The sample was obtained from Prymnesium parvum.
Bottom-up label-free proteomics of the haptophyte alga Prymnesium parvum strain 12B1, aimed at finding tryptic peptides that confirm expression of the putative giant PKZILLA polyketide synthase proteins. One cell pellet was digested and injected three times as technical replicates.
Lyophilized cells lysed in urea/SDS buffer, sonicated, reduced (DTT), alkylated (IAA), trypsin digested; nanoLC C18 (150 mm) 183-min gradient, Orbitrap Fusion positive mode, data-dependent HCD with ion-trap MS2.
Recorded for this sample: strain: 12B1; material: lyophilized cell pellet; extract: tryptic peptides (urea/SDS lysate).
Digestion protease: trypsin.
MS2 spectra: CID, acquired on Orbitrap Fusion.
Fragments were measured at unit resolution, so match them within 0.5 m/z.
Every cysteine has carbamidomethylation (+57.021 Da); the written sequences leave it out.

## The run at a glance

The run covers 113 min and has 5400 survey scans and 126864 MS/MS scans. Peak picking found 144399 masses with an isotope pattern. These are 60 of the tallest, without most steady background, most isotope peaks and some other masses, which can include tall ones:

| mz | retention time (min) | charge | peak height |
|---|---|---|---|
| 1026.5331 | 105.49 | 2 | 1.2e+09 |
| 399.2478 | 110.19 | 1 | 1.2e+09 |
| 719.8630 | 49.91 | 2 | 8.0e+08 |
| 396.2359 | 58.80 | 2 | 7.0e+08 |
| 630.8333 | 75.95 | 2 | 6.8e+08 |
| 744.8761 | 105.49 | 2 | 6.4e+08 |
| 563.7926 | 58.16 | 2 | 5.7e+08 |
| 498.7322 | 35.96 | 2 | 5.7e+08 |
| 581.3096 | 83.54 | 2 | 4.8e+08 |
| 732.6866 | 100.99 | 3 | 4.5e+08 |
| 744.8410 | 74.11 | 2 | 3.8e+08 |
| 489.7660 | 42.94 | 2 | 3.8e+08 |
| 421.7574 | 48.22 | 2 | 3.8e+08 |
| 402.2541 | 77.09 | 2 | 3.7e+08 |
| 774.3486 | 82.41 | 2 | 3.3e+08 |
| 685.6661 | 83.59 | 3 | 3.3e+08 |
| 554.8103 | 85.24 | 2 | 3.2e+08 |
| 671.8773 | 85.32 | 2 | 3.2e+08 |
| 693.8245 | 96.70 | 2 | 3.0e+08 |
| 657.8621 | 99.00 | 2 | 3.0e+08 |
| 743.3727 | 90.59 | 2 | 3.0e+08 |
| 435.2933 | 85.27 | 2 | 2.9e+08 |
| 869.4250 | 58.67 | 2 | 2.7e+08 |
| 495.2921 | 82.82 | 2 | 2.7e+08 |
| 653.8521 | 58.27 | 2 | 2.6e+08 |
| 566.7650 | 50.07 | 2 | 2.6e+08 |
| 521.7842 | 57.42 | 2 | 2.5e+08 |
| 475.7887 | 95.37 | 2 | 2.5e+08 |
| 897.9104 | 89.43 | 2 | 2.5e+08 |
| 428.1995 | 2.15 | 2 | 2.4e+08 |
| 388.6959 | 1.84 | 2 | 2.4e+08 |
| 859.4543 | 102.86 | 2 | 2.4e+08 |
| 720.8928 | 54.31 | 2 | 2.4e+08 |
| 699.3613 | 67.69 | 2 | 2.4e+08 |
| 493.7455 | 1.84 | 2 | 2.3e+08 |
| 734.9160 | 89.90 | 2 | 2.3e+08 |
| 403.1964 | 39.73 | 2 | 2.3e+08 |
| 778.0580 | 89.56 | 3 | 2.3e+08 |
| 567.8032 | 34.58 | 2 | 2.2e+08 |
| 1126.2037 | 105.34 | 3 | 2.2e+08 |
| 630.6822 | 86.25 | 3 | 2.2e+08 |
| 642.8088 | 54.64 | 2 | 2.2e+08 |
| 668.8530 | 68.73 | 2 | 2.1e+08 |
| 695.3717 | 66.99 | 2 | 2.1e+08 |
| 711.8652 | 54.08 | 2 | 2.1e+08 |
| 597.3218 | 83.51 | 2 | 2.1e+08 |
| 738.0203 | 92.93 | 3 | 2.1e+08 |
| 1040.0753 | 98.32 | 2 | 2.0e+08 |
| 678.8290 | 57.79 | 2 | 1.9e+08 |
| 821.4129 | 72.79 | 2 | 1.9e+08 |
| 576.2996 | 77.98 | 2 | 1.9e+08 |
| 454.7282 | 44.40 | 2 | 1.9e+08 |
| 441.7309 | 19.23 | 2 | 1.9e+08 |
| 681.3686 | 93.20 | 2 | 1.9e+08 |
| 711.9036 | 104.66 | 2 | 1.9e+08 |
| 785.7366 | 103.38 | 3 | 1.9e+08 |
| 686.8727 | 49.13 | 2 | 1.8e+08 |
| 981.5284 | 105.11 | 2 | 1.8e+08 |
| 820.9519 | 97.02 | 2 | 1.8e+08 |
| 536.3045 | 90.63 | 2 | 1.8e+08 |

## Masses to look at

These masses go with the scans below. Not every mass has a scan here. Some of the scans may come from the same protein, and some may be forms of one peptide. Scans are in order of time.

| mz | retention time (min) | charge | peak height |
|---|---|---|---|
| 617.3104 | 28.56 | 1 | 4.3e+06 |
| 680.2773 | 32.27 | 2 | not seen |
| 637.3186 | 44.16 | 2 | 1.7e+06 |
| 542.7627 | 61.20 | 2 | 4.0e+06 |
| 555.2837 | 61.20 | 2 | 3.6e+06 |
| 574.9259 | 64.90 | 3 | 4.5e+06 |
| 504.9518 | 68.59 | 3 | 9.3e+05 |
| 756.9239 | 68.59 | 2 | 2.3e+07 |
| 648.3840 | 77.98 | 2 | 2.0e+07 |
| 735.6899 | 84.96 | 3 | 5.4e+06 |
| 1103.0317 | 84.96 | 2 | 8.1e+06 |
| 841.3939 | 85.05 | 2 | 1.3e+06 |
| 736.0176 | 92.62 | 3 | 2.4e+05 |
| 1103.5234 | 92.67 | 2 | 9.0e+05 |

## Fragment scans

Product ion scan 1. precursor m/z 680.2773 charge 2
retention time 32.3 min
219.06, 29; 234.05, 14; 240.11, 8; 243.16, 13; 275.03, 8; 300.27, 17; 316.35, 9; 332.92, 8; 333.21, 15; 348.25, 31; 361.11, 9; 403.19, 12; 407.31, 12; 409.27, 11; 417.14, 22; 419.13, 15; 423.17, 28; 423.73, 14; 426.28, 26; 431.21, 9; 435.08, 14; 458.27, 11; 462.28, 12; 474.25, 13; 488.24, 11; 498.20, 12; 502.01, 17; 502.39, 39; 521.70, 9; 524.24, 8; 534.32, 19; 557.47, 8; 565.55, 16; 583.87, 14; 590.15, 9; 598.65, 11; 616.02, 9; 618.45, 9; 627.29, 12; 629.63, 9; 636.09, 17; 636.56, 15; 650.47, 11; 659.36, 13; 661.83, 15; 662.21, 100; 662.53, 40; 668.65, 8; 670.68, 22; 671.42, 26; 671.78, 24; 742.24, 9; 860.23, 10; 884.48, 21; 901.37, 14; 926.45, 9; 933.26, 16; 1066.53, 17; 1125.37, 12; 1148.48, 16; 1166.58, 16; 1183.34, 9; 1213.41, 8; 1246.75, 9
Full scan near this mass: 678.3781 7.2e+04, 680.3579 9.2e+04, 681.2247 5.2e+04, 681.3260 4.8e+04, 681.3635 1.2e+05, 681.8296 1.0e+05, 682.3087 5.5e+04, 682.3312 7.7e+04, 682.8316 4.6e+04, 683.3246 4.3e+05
Peaks accounted for: -
Peptide matches: no peptide assigned

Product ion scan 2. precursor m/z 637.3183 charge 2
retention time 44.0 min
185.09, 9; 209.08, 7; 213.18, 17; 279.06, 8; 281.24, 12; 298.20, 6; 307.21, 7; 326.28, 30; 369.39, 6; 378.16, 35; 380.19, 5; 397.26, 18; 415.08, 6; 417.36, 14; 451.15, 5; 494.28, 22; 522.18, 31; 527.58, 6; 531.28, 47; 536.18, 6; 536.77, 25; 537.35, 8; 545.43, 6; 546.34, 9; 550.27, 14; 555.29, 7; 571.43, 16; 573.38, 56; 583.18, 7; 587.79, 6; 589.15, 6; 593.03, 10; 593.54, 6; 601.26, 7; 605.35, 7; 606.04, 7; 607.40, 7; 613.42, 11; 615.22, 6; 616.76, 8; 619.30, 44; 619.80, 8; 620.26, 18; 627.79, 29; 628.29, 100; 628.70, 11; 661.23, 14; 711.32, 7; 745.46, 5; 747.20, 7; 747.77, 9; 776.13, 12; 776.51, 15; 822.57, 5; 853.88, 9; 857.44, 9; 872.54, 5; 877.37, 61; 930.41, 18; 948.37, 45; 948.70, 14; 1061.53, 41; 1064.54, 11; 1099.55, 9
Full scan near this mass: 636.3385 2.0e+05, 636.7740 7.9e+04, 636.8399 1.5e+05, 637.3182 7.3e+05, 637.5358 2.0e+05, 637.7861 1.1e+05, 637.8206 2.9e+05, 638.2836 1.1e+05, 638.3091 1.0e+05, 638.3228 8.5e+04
Peaks accounted for: 185.09 is a2 | 213.18 is b2 | 298.20 is a3 | 326.28 is b3 | 369.39 is a4 | 397.26 is b4 | 417.36 is y4 | 531.28 is y10(2+) | 546.34 is y5 | 587.79 is y11(2+) | 613.42 is b6 | 628.29 is p-H2O(2+) | 661.23 is y6 | 776.51 is y7 | 857.44 is b8 | 877.37 is y8 | 930.41 is y9-H2O | 948.37 is y9 | 1061.53 is y10 | 1099.55 is b11
Peptide matches:
1) VLLATDDEGNAR, probability 0.99

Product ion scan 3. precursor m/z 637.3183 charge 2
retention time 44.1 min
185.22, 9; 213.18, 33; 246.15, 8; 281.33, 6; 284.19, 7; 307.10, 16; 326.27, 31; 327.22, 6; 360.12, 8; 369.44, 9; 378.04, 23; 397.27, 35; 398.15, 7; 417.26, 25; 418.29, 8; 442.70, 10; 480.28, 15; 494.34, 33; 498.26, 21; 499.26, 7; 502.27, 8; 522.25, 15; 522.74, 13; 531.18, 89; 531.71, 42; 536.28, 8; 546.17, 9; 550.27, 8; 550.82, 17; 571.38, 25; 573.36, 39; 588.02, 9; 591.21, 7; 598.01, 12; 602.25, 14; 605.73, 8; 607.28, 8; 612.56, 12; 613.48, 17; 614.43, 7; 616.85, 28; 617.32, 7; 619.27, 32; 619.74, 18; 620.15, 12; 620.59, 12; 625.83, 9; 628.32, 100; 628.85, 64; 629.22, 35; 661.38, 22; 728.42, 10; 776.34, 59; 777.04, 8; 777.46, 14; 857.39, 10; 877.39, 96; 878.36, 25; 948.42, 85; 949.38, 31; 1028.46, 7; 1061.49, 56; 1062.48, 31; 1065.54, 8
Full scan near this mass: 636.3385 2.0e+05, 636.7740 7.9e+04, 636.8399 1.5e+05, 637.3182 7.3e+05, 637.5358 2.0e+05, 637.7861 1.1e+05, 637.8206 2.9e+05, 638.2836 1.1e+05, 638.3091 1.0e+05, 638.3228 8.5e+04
Same precursor as scan 2 and at about the same time. Shared peaks include scan 2's y5, y6, y7, y8, y9, y10, y10(2+) and y11(2+).
Peaks accounted for: 185.22 is a2 | 213.18 is b2 | 246.15 is y2 | 326.27 is b3 | 360.12 is y3 | 397.27 is b4 | 398.15 is b4 isotope | 417.26 is y4 | 418.29 is y4 isotope | 480.28 is b5-H2O | 498.26 is b5 | 499.26 is b5 isotope | 531.18 is y10(2+) | 546.17 is y5 | 588.02 is y11(2+) | 613.48 is b6 | 614.43 is b6 isotope | 628.32 is p-H2O(2+) | 661.38 is y6 | 728.42 is b7 | 776.34 is y7 | 857.39 is b8 | 877.39 is y8 | 878.36 is y8 isotope | 948.42 is y9 | 949.38 is y9 isotope | 1028.46 is b10 | 1061.49 is y10 | 1062.48 is y10 isotope
Peptide matches:
1) VLLATDDEGNAR, probability 0.99

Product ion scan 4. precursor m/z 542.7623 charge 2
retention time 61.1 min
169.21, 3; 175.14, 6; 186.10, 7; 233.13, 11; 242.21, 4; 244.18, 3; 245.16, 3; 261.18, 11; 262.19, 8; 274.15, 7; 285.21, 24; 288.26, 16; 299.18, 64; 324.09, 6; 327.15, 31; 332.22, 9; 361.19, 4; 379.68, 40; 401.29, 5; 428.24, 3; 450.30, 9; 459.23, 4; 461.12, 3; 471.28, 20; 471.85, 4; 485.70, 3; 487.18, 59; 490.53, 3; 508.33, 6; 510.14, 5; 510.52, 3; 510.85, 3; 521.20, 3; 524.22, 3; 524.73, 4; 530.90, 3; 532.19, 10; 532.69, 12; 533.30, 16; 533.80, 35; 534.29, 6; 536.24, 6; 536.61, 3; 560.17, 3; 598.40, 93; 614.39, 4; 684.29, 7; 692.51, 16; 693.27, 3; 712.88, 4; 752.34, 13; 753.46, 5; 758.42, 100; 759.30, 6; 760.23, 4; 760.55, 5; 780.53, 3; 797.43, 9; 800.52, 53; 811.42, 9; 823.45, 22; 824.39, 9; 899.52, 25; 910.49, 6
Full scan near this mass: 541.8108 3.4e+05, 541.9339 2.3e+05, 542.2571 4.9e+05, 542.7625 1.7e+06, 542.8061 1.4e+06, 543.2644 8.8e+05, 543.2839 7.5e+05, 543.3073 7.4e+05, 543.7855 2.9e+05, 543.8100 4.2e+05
Peaks accounted for: 175.14 is y1 | 288.26 is y2 | 299.18 is a2 | 327.15 is b2 | 379.68 is y6(2+) | 459.23 is a3 | 487.18 is b3 | 533.80 is p-H2O(2+) | 598.40 is y5 | 758.42 is y6 | 759.30 is y6 isotope | 797.43 is b6 | 910.49 is b7
Peptide matches:
1) YYCPNVLR, probability 0.75

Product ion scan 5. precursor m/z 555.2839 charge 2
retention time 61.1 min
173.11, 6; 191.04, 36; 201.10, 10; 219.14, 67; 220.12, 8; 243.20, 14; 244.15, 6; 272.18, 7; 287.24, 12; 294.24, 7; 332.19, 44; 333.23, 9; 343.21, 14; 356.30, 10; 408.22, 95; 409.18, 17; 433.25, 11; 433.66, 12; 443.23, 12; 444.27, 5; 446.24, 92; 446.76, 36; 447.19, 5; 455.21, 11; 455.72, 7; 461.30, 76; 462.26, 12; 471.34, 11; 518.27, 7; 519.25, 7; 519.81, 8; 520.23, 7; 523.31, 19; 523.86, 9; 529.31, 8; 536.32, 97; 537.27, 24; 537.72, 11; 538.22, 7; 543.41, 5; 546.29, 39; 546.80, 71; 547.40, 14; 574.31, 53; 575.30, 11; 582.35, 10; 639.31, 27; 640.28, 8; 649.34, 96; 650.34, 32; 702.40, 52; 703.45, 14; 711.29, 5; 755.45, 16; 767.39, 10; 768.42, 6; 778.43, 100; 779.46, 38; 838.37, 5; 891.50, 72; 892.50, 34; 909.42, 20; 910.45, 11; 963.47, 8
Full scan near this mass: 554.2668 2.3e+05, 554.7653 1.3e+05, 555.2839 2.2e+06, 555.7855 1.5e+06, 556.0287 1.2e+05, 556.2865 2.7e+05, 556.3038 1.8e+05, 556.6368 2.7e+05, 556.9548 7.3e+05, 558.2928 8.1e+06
Peaks accounted for: 191.04 is a2 | 201.10 is b2-H2O | 219.14 is b2 | 294.24 is y2 | 332.19 is b3 | 408.22 is y3 | 409.18 is y3 isotope | 433.25 is a4 | 443.23 is b4-H2O | 446.24 is y7(2+) | 461.30 is b4 | 462.26 is b4 isotope | 518.27 is y4-H2O | 519.25 is y4-NH3 | 519.81 is y8(2+) | 536.32 is y4 | 537.27 is y4 isotope | 546.29 is p-H2O(2+) | 574.31 is b5 | 575.30 is b5 isotope | 649.34 is y5 | 650.34 is y5 isotope | 702.40 is b6 | 703.45 is b6 isotope | 778.43 is y6 | 779.46 is y6 isotope | 891.50 is y7 | 892.50 is y7 isotope | 963.47 is b8
Peptide matches:
1) AFLEIQNM[+15.9949]K, probability 0.99

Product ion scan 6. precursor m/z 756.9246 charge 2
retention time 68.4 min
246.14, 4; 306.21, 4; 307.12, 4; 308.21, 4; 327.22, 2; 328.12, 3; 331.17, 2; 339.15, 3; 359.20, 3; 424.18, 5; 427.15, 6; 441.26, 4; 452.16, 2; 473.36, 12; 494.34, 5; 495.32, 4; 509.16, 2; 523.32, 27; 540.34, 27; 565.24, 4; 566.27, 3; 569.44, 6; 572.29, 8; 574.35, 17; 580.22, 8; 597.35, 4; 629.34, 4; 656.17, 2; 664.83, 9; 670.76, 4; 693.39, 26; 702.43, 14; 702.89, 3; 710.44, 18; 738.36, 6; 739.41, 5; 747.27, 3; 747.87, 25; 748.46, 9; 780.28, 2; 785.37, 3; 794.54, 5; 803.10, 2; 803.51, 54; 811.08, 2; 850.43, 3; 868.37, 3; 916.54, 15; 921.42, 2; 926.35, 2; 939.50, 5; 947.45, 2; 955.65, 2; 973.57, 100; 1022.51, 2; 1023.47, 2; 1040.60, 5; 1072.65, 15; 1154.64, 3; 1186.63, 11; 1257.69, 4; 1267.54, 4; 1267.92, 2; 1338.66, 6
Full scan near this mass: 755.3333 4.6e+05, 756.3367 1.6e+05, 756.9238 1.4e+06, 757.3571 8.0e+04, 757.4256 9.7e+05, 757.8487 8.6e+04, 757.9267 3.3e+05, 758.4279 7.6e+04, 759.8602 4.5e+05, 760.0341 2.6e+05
Peaks accounted for: 246.14 is y2 | 327.22 is b4 | 359.20 is y3 | 424.18 is b5-NH3 | 441.26 is b5 | 473.36 is y4 | 523.32 is b6-NH3 | 540.34 is b6 | 574.35 is y5 | 580.22 is b7-NH3 | 597.35 is b7 | 629.34 is y12(2+) | 664.83 is y13(2+) | 693.39 is b8-NH3 | 702.43 is y6 | 710.44 is b8 | 747.87 is p-H2O(2+) | 785.37 is y7-H2O | 794.54 is b9-NH3 | 803.51 is y7 | 916.54 is y8 | 939.50 is b10 | 955.65 is y9-H2O | 973.57 is y9 | 1022.51 is b11-H2O | 1023.47 is b11-NH3 | 1040.60 is b11 | 1072.65 is y10 | 1154.64 is b12 | 1186.63 is y11 | 1257.69 is y12 | 1338.66 is b14
Peptide matches:
1) AIAANVGITQTNLAR, probability 0.99

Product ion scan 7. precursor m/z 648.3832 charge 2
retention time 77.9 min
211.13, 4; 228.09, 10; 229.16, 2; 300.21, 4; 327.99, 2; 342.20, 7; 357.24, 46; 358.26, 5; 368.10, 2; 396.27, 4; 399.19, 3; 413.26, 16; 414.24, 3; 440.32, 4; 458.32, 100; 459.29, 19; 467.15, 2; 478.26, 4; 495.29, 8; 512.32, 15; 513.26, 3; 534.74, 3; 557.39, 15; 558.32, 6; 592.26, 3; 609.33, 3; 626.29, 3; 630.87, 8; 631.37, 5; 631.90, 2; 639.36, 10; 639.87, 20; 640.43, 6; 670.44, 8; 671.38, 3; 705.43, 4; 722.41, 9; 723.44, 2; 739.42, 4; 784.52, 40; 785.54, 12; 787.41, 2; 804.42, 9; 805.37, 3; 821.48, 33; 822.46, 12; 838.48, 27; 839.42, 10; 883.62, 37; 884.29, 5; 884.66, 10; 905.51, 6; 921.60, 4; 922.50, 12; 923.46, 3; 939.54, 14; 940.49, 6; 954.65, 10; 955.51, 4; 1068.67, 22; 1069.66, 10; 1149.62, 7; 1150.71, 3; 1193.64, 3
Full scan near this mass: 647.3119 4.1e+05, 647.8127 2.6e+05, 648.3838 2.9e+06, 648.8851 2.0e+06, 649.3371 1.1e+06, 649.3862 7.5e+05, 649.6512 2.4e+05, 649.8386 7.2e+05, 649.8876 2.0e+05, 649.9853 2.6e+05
Peaks accounted for: 211.13 is b2-NH3 | 228.09 is b2 | 342.20 is b3 | 357.24 is y3 | 358.26 is y3 isotope | 396.27 is b4-NH3 | 413.26 is b4 | 414.24 is b4 isotope | 440.32 is y4-H2O | 458.32 is y4 | 459.29 is y4 isotope | 495.29 is b5-NH3 | 512.32 is b5 | 513.26 is b5 isotope | 557.39 is y5 | 558.32 is y5 isotope | 609.33 is b6-NH3 | 626.29 is b6 | 639.36 is p-H2O(2+) | 670.44 is y6 | 671.38 is y6 isotope | 722.41 is b7-NH3 | 723.44 is b7-NH3 isotope | 739.42 is b7 | 784.52 is y7 | 785.54 is y7 isotope | 821.48 is b8-NH3 | 822.46 is b8-NH3 isotope | 838.48 is b8 | 839.42 is b8 isotope | 883.62 is y8 | 921.60 is b9-H2O | 922.50 is b9-NH3 | 923.46 is b9-NH3 isotope | 939.54 is b9 | 940.49 is b9 isotope | 954.65 is y9 | 955.51 is y9 isotope | 1068.67 is y10 | 1069.66 is y10 isotope | 1149.62 is b11 | 1150.71 is b11 isotope
Peptide matches:
1) LNNAVNLVTPLK, probability 0.99

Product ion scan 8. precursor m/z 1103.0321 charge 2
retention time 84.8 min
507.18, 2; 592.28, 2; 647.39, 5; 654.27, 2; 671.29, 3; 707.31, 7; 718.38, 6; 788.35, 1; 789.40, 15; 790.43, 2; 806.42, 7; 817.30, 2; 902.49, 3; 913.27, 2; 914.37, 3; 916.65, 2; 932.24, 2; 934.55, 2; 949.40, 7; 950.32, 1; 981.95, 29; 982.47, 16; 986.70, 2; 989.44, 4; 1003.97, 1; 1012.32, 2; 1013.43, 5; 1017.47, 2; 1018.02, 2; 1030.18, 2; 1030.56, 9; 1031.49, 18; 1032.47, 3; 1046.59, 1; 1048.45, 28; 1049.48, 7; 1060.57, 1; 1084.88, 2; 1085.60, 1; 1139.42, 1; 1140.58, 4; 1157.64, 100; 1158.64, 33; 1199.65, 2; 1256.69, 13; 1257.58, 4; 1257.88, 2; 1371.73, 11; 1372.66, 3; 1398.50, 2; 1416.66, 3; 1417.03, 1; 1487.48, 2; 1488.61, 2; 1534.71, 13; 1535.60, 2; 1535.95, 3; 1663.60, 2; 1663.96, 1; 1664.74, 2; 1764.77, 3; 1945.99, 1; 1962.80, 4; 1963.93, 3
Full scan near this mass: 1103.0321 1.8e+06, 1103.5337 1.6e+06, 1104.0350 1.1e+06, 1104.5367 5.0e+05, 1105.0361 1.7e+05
Peaks accounted for: 647.39 is y6 | 654.27 is b7-NH3 | 671.29 is b7 | 718.38 is y7 | 789.40 is y8 | 790.43 is y8 isotope | 806.42 is a8 | 817.30 is b8-NH3 | 902.49 is y9 | 949.40 is b9 | 950.32 is b9 isotope | 981.95 is y19(2+) | 989.44 is y10 | 1030.56 is b10-H2O | 1031.49 is b10-NH3 | 1032.47 is b10-NH3 isotope | 1048.45 is b10 | 1049.48 is b10 isotope | 1140.58 is y12-NH3 | 1157.64 is y12 | 1158.64 is y12 isotope | 1256.69 is y13 | 1257.58 is y13 isotope | 1371.73 is y14 | 1372.66 is y14 isotope | 1416.66 is b14 | 1534.71 is y15 | 1535.60 is y15 isotope | 1764.77 is y17
Peptide matches:
1) NGAPTTEYDVPASIAANSDIAK, probability 0.99

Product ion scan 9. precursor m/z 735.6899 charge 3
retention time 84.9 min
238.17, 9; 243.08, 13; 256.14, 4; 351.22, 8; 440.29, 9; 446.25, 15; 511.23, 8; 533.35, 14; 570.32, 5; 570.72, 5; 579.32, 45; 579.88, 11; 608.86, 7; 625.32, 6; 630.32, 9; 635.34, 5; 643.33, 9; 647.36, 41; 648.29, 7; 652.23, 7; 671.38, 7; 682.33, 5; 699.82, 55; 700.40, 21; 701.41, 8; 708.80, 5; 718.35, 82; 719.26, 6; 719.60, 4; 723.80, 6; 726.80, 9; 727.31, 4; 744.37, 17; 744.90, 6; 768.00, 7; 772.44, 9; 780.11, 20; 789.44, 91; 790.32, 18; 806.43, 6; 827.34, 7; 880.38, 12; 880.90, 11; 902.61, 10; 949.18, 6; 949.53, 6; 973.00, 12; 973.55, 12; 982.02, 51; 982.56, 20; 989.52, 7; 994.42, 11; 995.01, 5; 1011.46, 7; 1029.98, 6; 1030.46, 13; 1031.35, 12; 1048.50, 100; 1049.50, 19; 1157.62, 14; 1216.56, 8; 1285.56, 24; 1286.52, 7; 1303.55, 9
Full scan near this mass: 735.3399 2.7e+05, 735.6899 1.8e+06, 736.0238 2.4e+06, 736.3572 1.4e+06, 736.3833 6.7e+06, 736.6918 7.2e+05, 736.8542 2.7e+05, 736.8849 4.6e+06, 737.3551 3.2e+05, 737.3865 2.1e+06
The same neutral mass as scan 8, in a different charge state and at about the same time. Shared peaks include that scan's b10, y6, y7, y8, y9, y10, y12 and y19(2+).
Peaks accounted for: 243.08 is b3 | 446.25 is y4 | 533.35 is y5 | 570.32 is y12-H2O(2+) | 579.32 is y12(2+) | 608.86 is b12(2+) | 630.32 is y6-NH3 | 643.33 is a7 or b13-H2O(2+) | 647.36 is y6 | 648.29 is y6 isotope | 652.23 is b13(2+) | 671.38 is b7 | 699.82 is b14-H2O(2+) | 700.40 is y7-H2O | 708.80 is b14(2+) | 718.35 is y7 | 719.26 is y7 isotope | 744.37 is b15(2+) | 768.00 is y15(2+) | 772.44 is y8-NH3 | 780.11 is b16(2+) | 789.44 is y8 | 790.32 is y8 isotope | 806.43 is a8 | 880.38 is b18(2+) | 902.61 is y9 | 949.53 is b9 | 973.00 is y19-H2O(2+) | 982.02 is y19(2+) | 989.52 is y10 | 994.42 is b20(2+) | 1029.98 is b21(2+) | 1048.50 is b10 | 1049.50 is b10 isotope | 1157.62 is y12 | 1216.56 is b12 | 1285.56 is b13-H2O | 1286.52 is b13-H2O isotope | 1303.55 is b13
Peptide matches:
1) NGAPTTEYDVPASIAANSDIAK, probability 0.99

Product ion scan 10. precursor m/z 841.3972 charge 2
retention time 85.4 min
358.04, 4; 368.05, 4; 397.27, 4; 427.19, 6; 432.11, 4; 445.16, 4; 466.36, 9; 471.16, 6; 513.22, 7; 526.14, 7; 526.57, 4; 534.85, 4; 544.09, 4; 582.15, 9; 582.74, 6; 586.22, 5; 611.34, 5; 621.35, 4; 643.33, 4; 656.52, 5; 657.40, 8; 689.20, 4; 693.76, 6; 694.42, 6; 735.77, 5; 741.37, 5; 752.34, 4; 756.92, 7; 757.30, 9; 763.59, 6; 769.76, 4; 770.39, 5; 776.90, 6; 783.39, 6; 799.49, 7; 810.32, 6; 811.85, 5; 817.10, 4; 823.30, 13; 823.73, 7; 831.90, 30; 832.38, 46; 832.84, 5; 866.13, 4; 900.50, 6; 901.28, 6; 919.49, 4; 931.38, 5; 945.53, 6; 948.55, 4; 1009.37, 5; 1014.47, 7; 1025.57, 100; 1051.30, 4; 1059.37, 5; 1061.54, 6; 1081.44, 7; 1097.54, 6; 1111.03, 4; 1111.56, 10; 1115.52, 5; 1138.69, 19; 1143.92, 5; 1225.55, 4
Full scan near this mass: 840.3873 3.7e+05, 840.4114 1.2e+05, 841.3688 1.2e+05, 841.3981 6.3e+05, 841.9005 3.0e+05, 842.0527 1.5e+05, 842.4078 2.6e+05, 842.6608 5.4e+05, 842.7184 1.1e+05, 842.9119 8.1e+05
Peaks accounted for: 427.19 is b4-H2O | 445.16 is b4 | 526.14 is b5-H2O | 621.35 is y4 | 657.40 is b6 | 832.38 is p-H2O(2+) | 948.55 is b9 | 1025.57 is y8 | 1061.54 is b10 | 1138.69 is y9
Peptide matches:
1) EEADVLPGHIWMER, probability 0.98

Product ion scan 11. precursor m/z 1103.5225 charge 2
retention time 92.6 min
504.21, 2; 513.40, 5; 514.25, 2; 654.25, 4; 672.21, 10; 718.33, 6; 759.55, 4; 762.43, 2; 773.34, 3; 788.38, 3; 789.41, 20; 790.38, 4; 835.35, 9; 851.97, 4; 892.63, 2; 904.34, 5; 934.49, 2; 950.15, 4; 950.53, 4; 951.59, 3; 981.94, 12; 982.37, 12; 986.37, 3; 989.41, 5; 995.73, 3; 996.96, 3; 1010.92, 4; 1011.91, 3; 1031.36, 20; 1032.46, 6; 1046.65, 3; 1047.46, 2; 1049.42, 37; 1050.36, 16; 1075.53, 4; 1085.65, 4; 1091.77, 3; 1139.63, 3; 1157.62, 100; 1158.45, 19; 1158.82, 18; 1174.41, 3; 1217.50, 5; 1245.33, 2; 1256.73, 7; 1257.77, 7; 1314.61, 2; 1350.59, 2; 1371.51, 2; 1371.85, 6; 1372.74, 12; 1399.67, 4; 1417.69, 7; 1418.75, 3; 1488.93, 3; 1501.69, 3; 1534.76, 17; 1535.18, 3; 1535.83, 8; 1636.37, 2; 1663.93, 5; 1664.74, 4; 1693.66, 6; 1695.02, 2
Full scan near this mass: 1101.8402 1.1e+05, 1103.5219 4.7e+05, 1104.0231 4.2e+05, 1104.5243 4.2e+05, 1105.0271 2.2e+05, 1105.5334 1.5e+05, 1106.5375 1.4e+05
Relative to scan 8, the neutral mass is about 0.98 Da heavier. The peaks in common include that scan's y7, y8, y10, y12, y13, y14, y15 and y19(2+).
Peaks accounted for: 654.25 is b7-H2O | 672.21 is b7 | 718.33 is y7 | 789.41 is y8 | 790.38 is y8 isotope | 835.35 is b8 | 981.94 is y19(2+) | 989.41 is y10 | 1031.36 is b10-H2O | 1049.42 is b10 | 1050.36 is b10 isotope | 1139.63 is y12-H2O | 1157.62 is y12 | 1158.45 is y12 isotope | 1217.50 is b12 | 1256.73 is y13 | 1257.77 is y13 isotope | 1371.85 is y14 | 1399.67 is b14-H2O | 1417.69 is b14 | 1418.75 is b14 isotope | 1534.76 is y15 | 1663.93 is y16 | 1664.74 is y16 isotope
Peptide matches:
1) N[+0.9840]GAPTTEYDVPASIAANSDIAK, probability 0.80

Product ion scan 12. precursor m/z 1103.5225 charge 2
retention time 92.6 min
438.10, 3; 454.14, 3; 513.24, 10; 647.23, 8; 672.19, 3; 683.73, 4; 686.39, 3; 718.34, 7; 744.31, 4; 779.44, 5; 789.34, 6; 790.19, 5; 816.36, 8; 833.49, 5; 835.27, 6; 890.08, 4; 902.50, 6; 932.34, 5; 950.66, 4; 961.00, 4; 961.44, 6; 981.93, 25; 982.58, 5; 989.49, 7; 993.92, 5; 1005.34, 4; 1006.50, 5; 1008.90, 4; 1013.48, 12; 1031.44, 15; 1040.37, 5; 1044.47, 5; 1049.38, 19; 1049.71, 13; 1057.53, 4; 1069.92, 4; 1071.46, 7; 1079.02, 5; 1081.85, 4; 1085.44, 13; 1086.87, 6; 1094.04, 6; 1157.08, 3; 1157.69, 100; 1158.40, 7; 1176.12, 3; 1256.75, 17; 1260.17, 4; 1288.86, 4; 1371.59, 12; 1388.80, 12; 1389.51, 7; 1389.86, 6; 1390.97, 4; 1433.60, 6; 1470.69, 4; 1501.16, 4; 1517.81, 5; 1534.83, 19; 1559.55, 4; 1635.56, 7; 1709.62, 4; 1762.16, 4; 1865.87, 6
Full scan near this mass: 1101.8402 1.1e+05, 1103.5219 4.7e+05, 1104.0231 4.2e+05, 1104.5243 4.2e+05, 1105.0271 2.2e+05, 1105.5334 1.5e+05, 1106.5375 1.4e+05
Compared with scan 8, the neutral mass is about 0.98 Da heavier. Shared peaks include scan 8's y8, y9, y10, y12, y13, y14, y15 and y19(2+).
Peaks accounted for: 647.23 is y6 | 672.19 is b7 | 686.39 is y14(2+) | 718.34 is y7 | 789.34 is y8 | 835.27 is b8 | 902.50 is y9 | 932.34 is b9-H2O | 981.93 is y19(2+) | 989.49 is y10 | 1031.44 is b10-H2O | 1049.38 is b10 | 1157.69 is y12 | 1256.75 is y13 | 1371.59 is y14 | 1470.69 is b15-H2O | 1517.81 is y15-NH3 | 1534.83 is y15 | 1559.55 is b16 | 1865.87 is y18
Peptide matches:
1) N[+0.9840]GAPTTEYDVPASIAANSDIAK, probability 0.98

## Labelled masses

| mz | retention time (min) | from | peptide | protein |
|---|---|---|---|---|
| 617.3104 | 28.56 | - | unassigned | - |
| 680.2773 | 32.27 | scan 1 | unassigned | - |
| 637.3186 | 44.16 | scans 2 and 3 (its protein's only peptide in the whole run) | VLLATDDEGNAR | Uncharacterized protein (A0AB34JJ39) (rests on one peptide) |
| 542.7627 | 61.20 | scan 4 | YYCPNVLR (uncertain) | Uncharacterized protein (A0AB34JTT7), if the peptide is right |
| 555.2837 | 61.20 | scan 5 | AFLEIQNM[+15.9949]K | Uncharacterized protein (A0AB34JTT7) |
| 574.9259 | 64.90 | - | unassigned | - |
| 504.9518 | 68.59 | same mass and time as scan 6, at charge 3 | AIAANVGITQTNLAR | Uncharacterized protein (A0AB34JTT7) |
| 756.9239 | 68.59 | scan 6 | AIAANVGITQTNLAR | Uncharacterized protein (A0AB34JTT7) |
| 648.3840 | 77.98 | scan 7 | LNNAVNLVTPLK | Uncharacterized protein (A0AB34JTT7) |
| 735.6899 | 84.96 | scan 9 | NGAPTTEYDVPASIAANSDIAK | Uncharacterized protein (A0AB34JTT7) |
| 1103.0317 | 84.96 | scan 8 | NGAPTTEYDVPASIAANSDIAK | Uncharacterized protein (A0AB34JTT7) |
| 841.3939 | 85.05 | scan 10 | EEADVLPGHIWMER | Uncharacterized protein (A0AB34JTT7) |
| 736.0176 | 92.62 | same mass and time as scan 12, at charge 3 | N[+0.9840]GAPTTEYDVPASIAANSDIAK | Uncharacterized protein (A0AB34JTT7) |
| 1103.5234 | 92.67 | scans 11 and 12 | N[+0.9840]GAPTTEYDVPASIAANSDIAK | Uncharacterized protein (A0AB34JTT7) |

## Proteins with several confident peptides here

- Scans 5, 6, 7, 8, 9, 10 and 12: 5 peptides of Uncharacterized protein (AB1Y20_019981, A0AB34JTT7). These scans cover residues 710-732, 781-792, 826-847 and 853-867 of its 876 residues. Scans 4 and 11 may belong here too.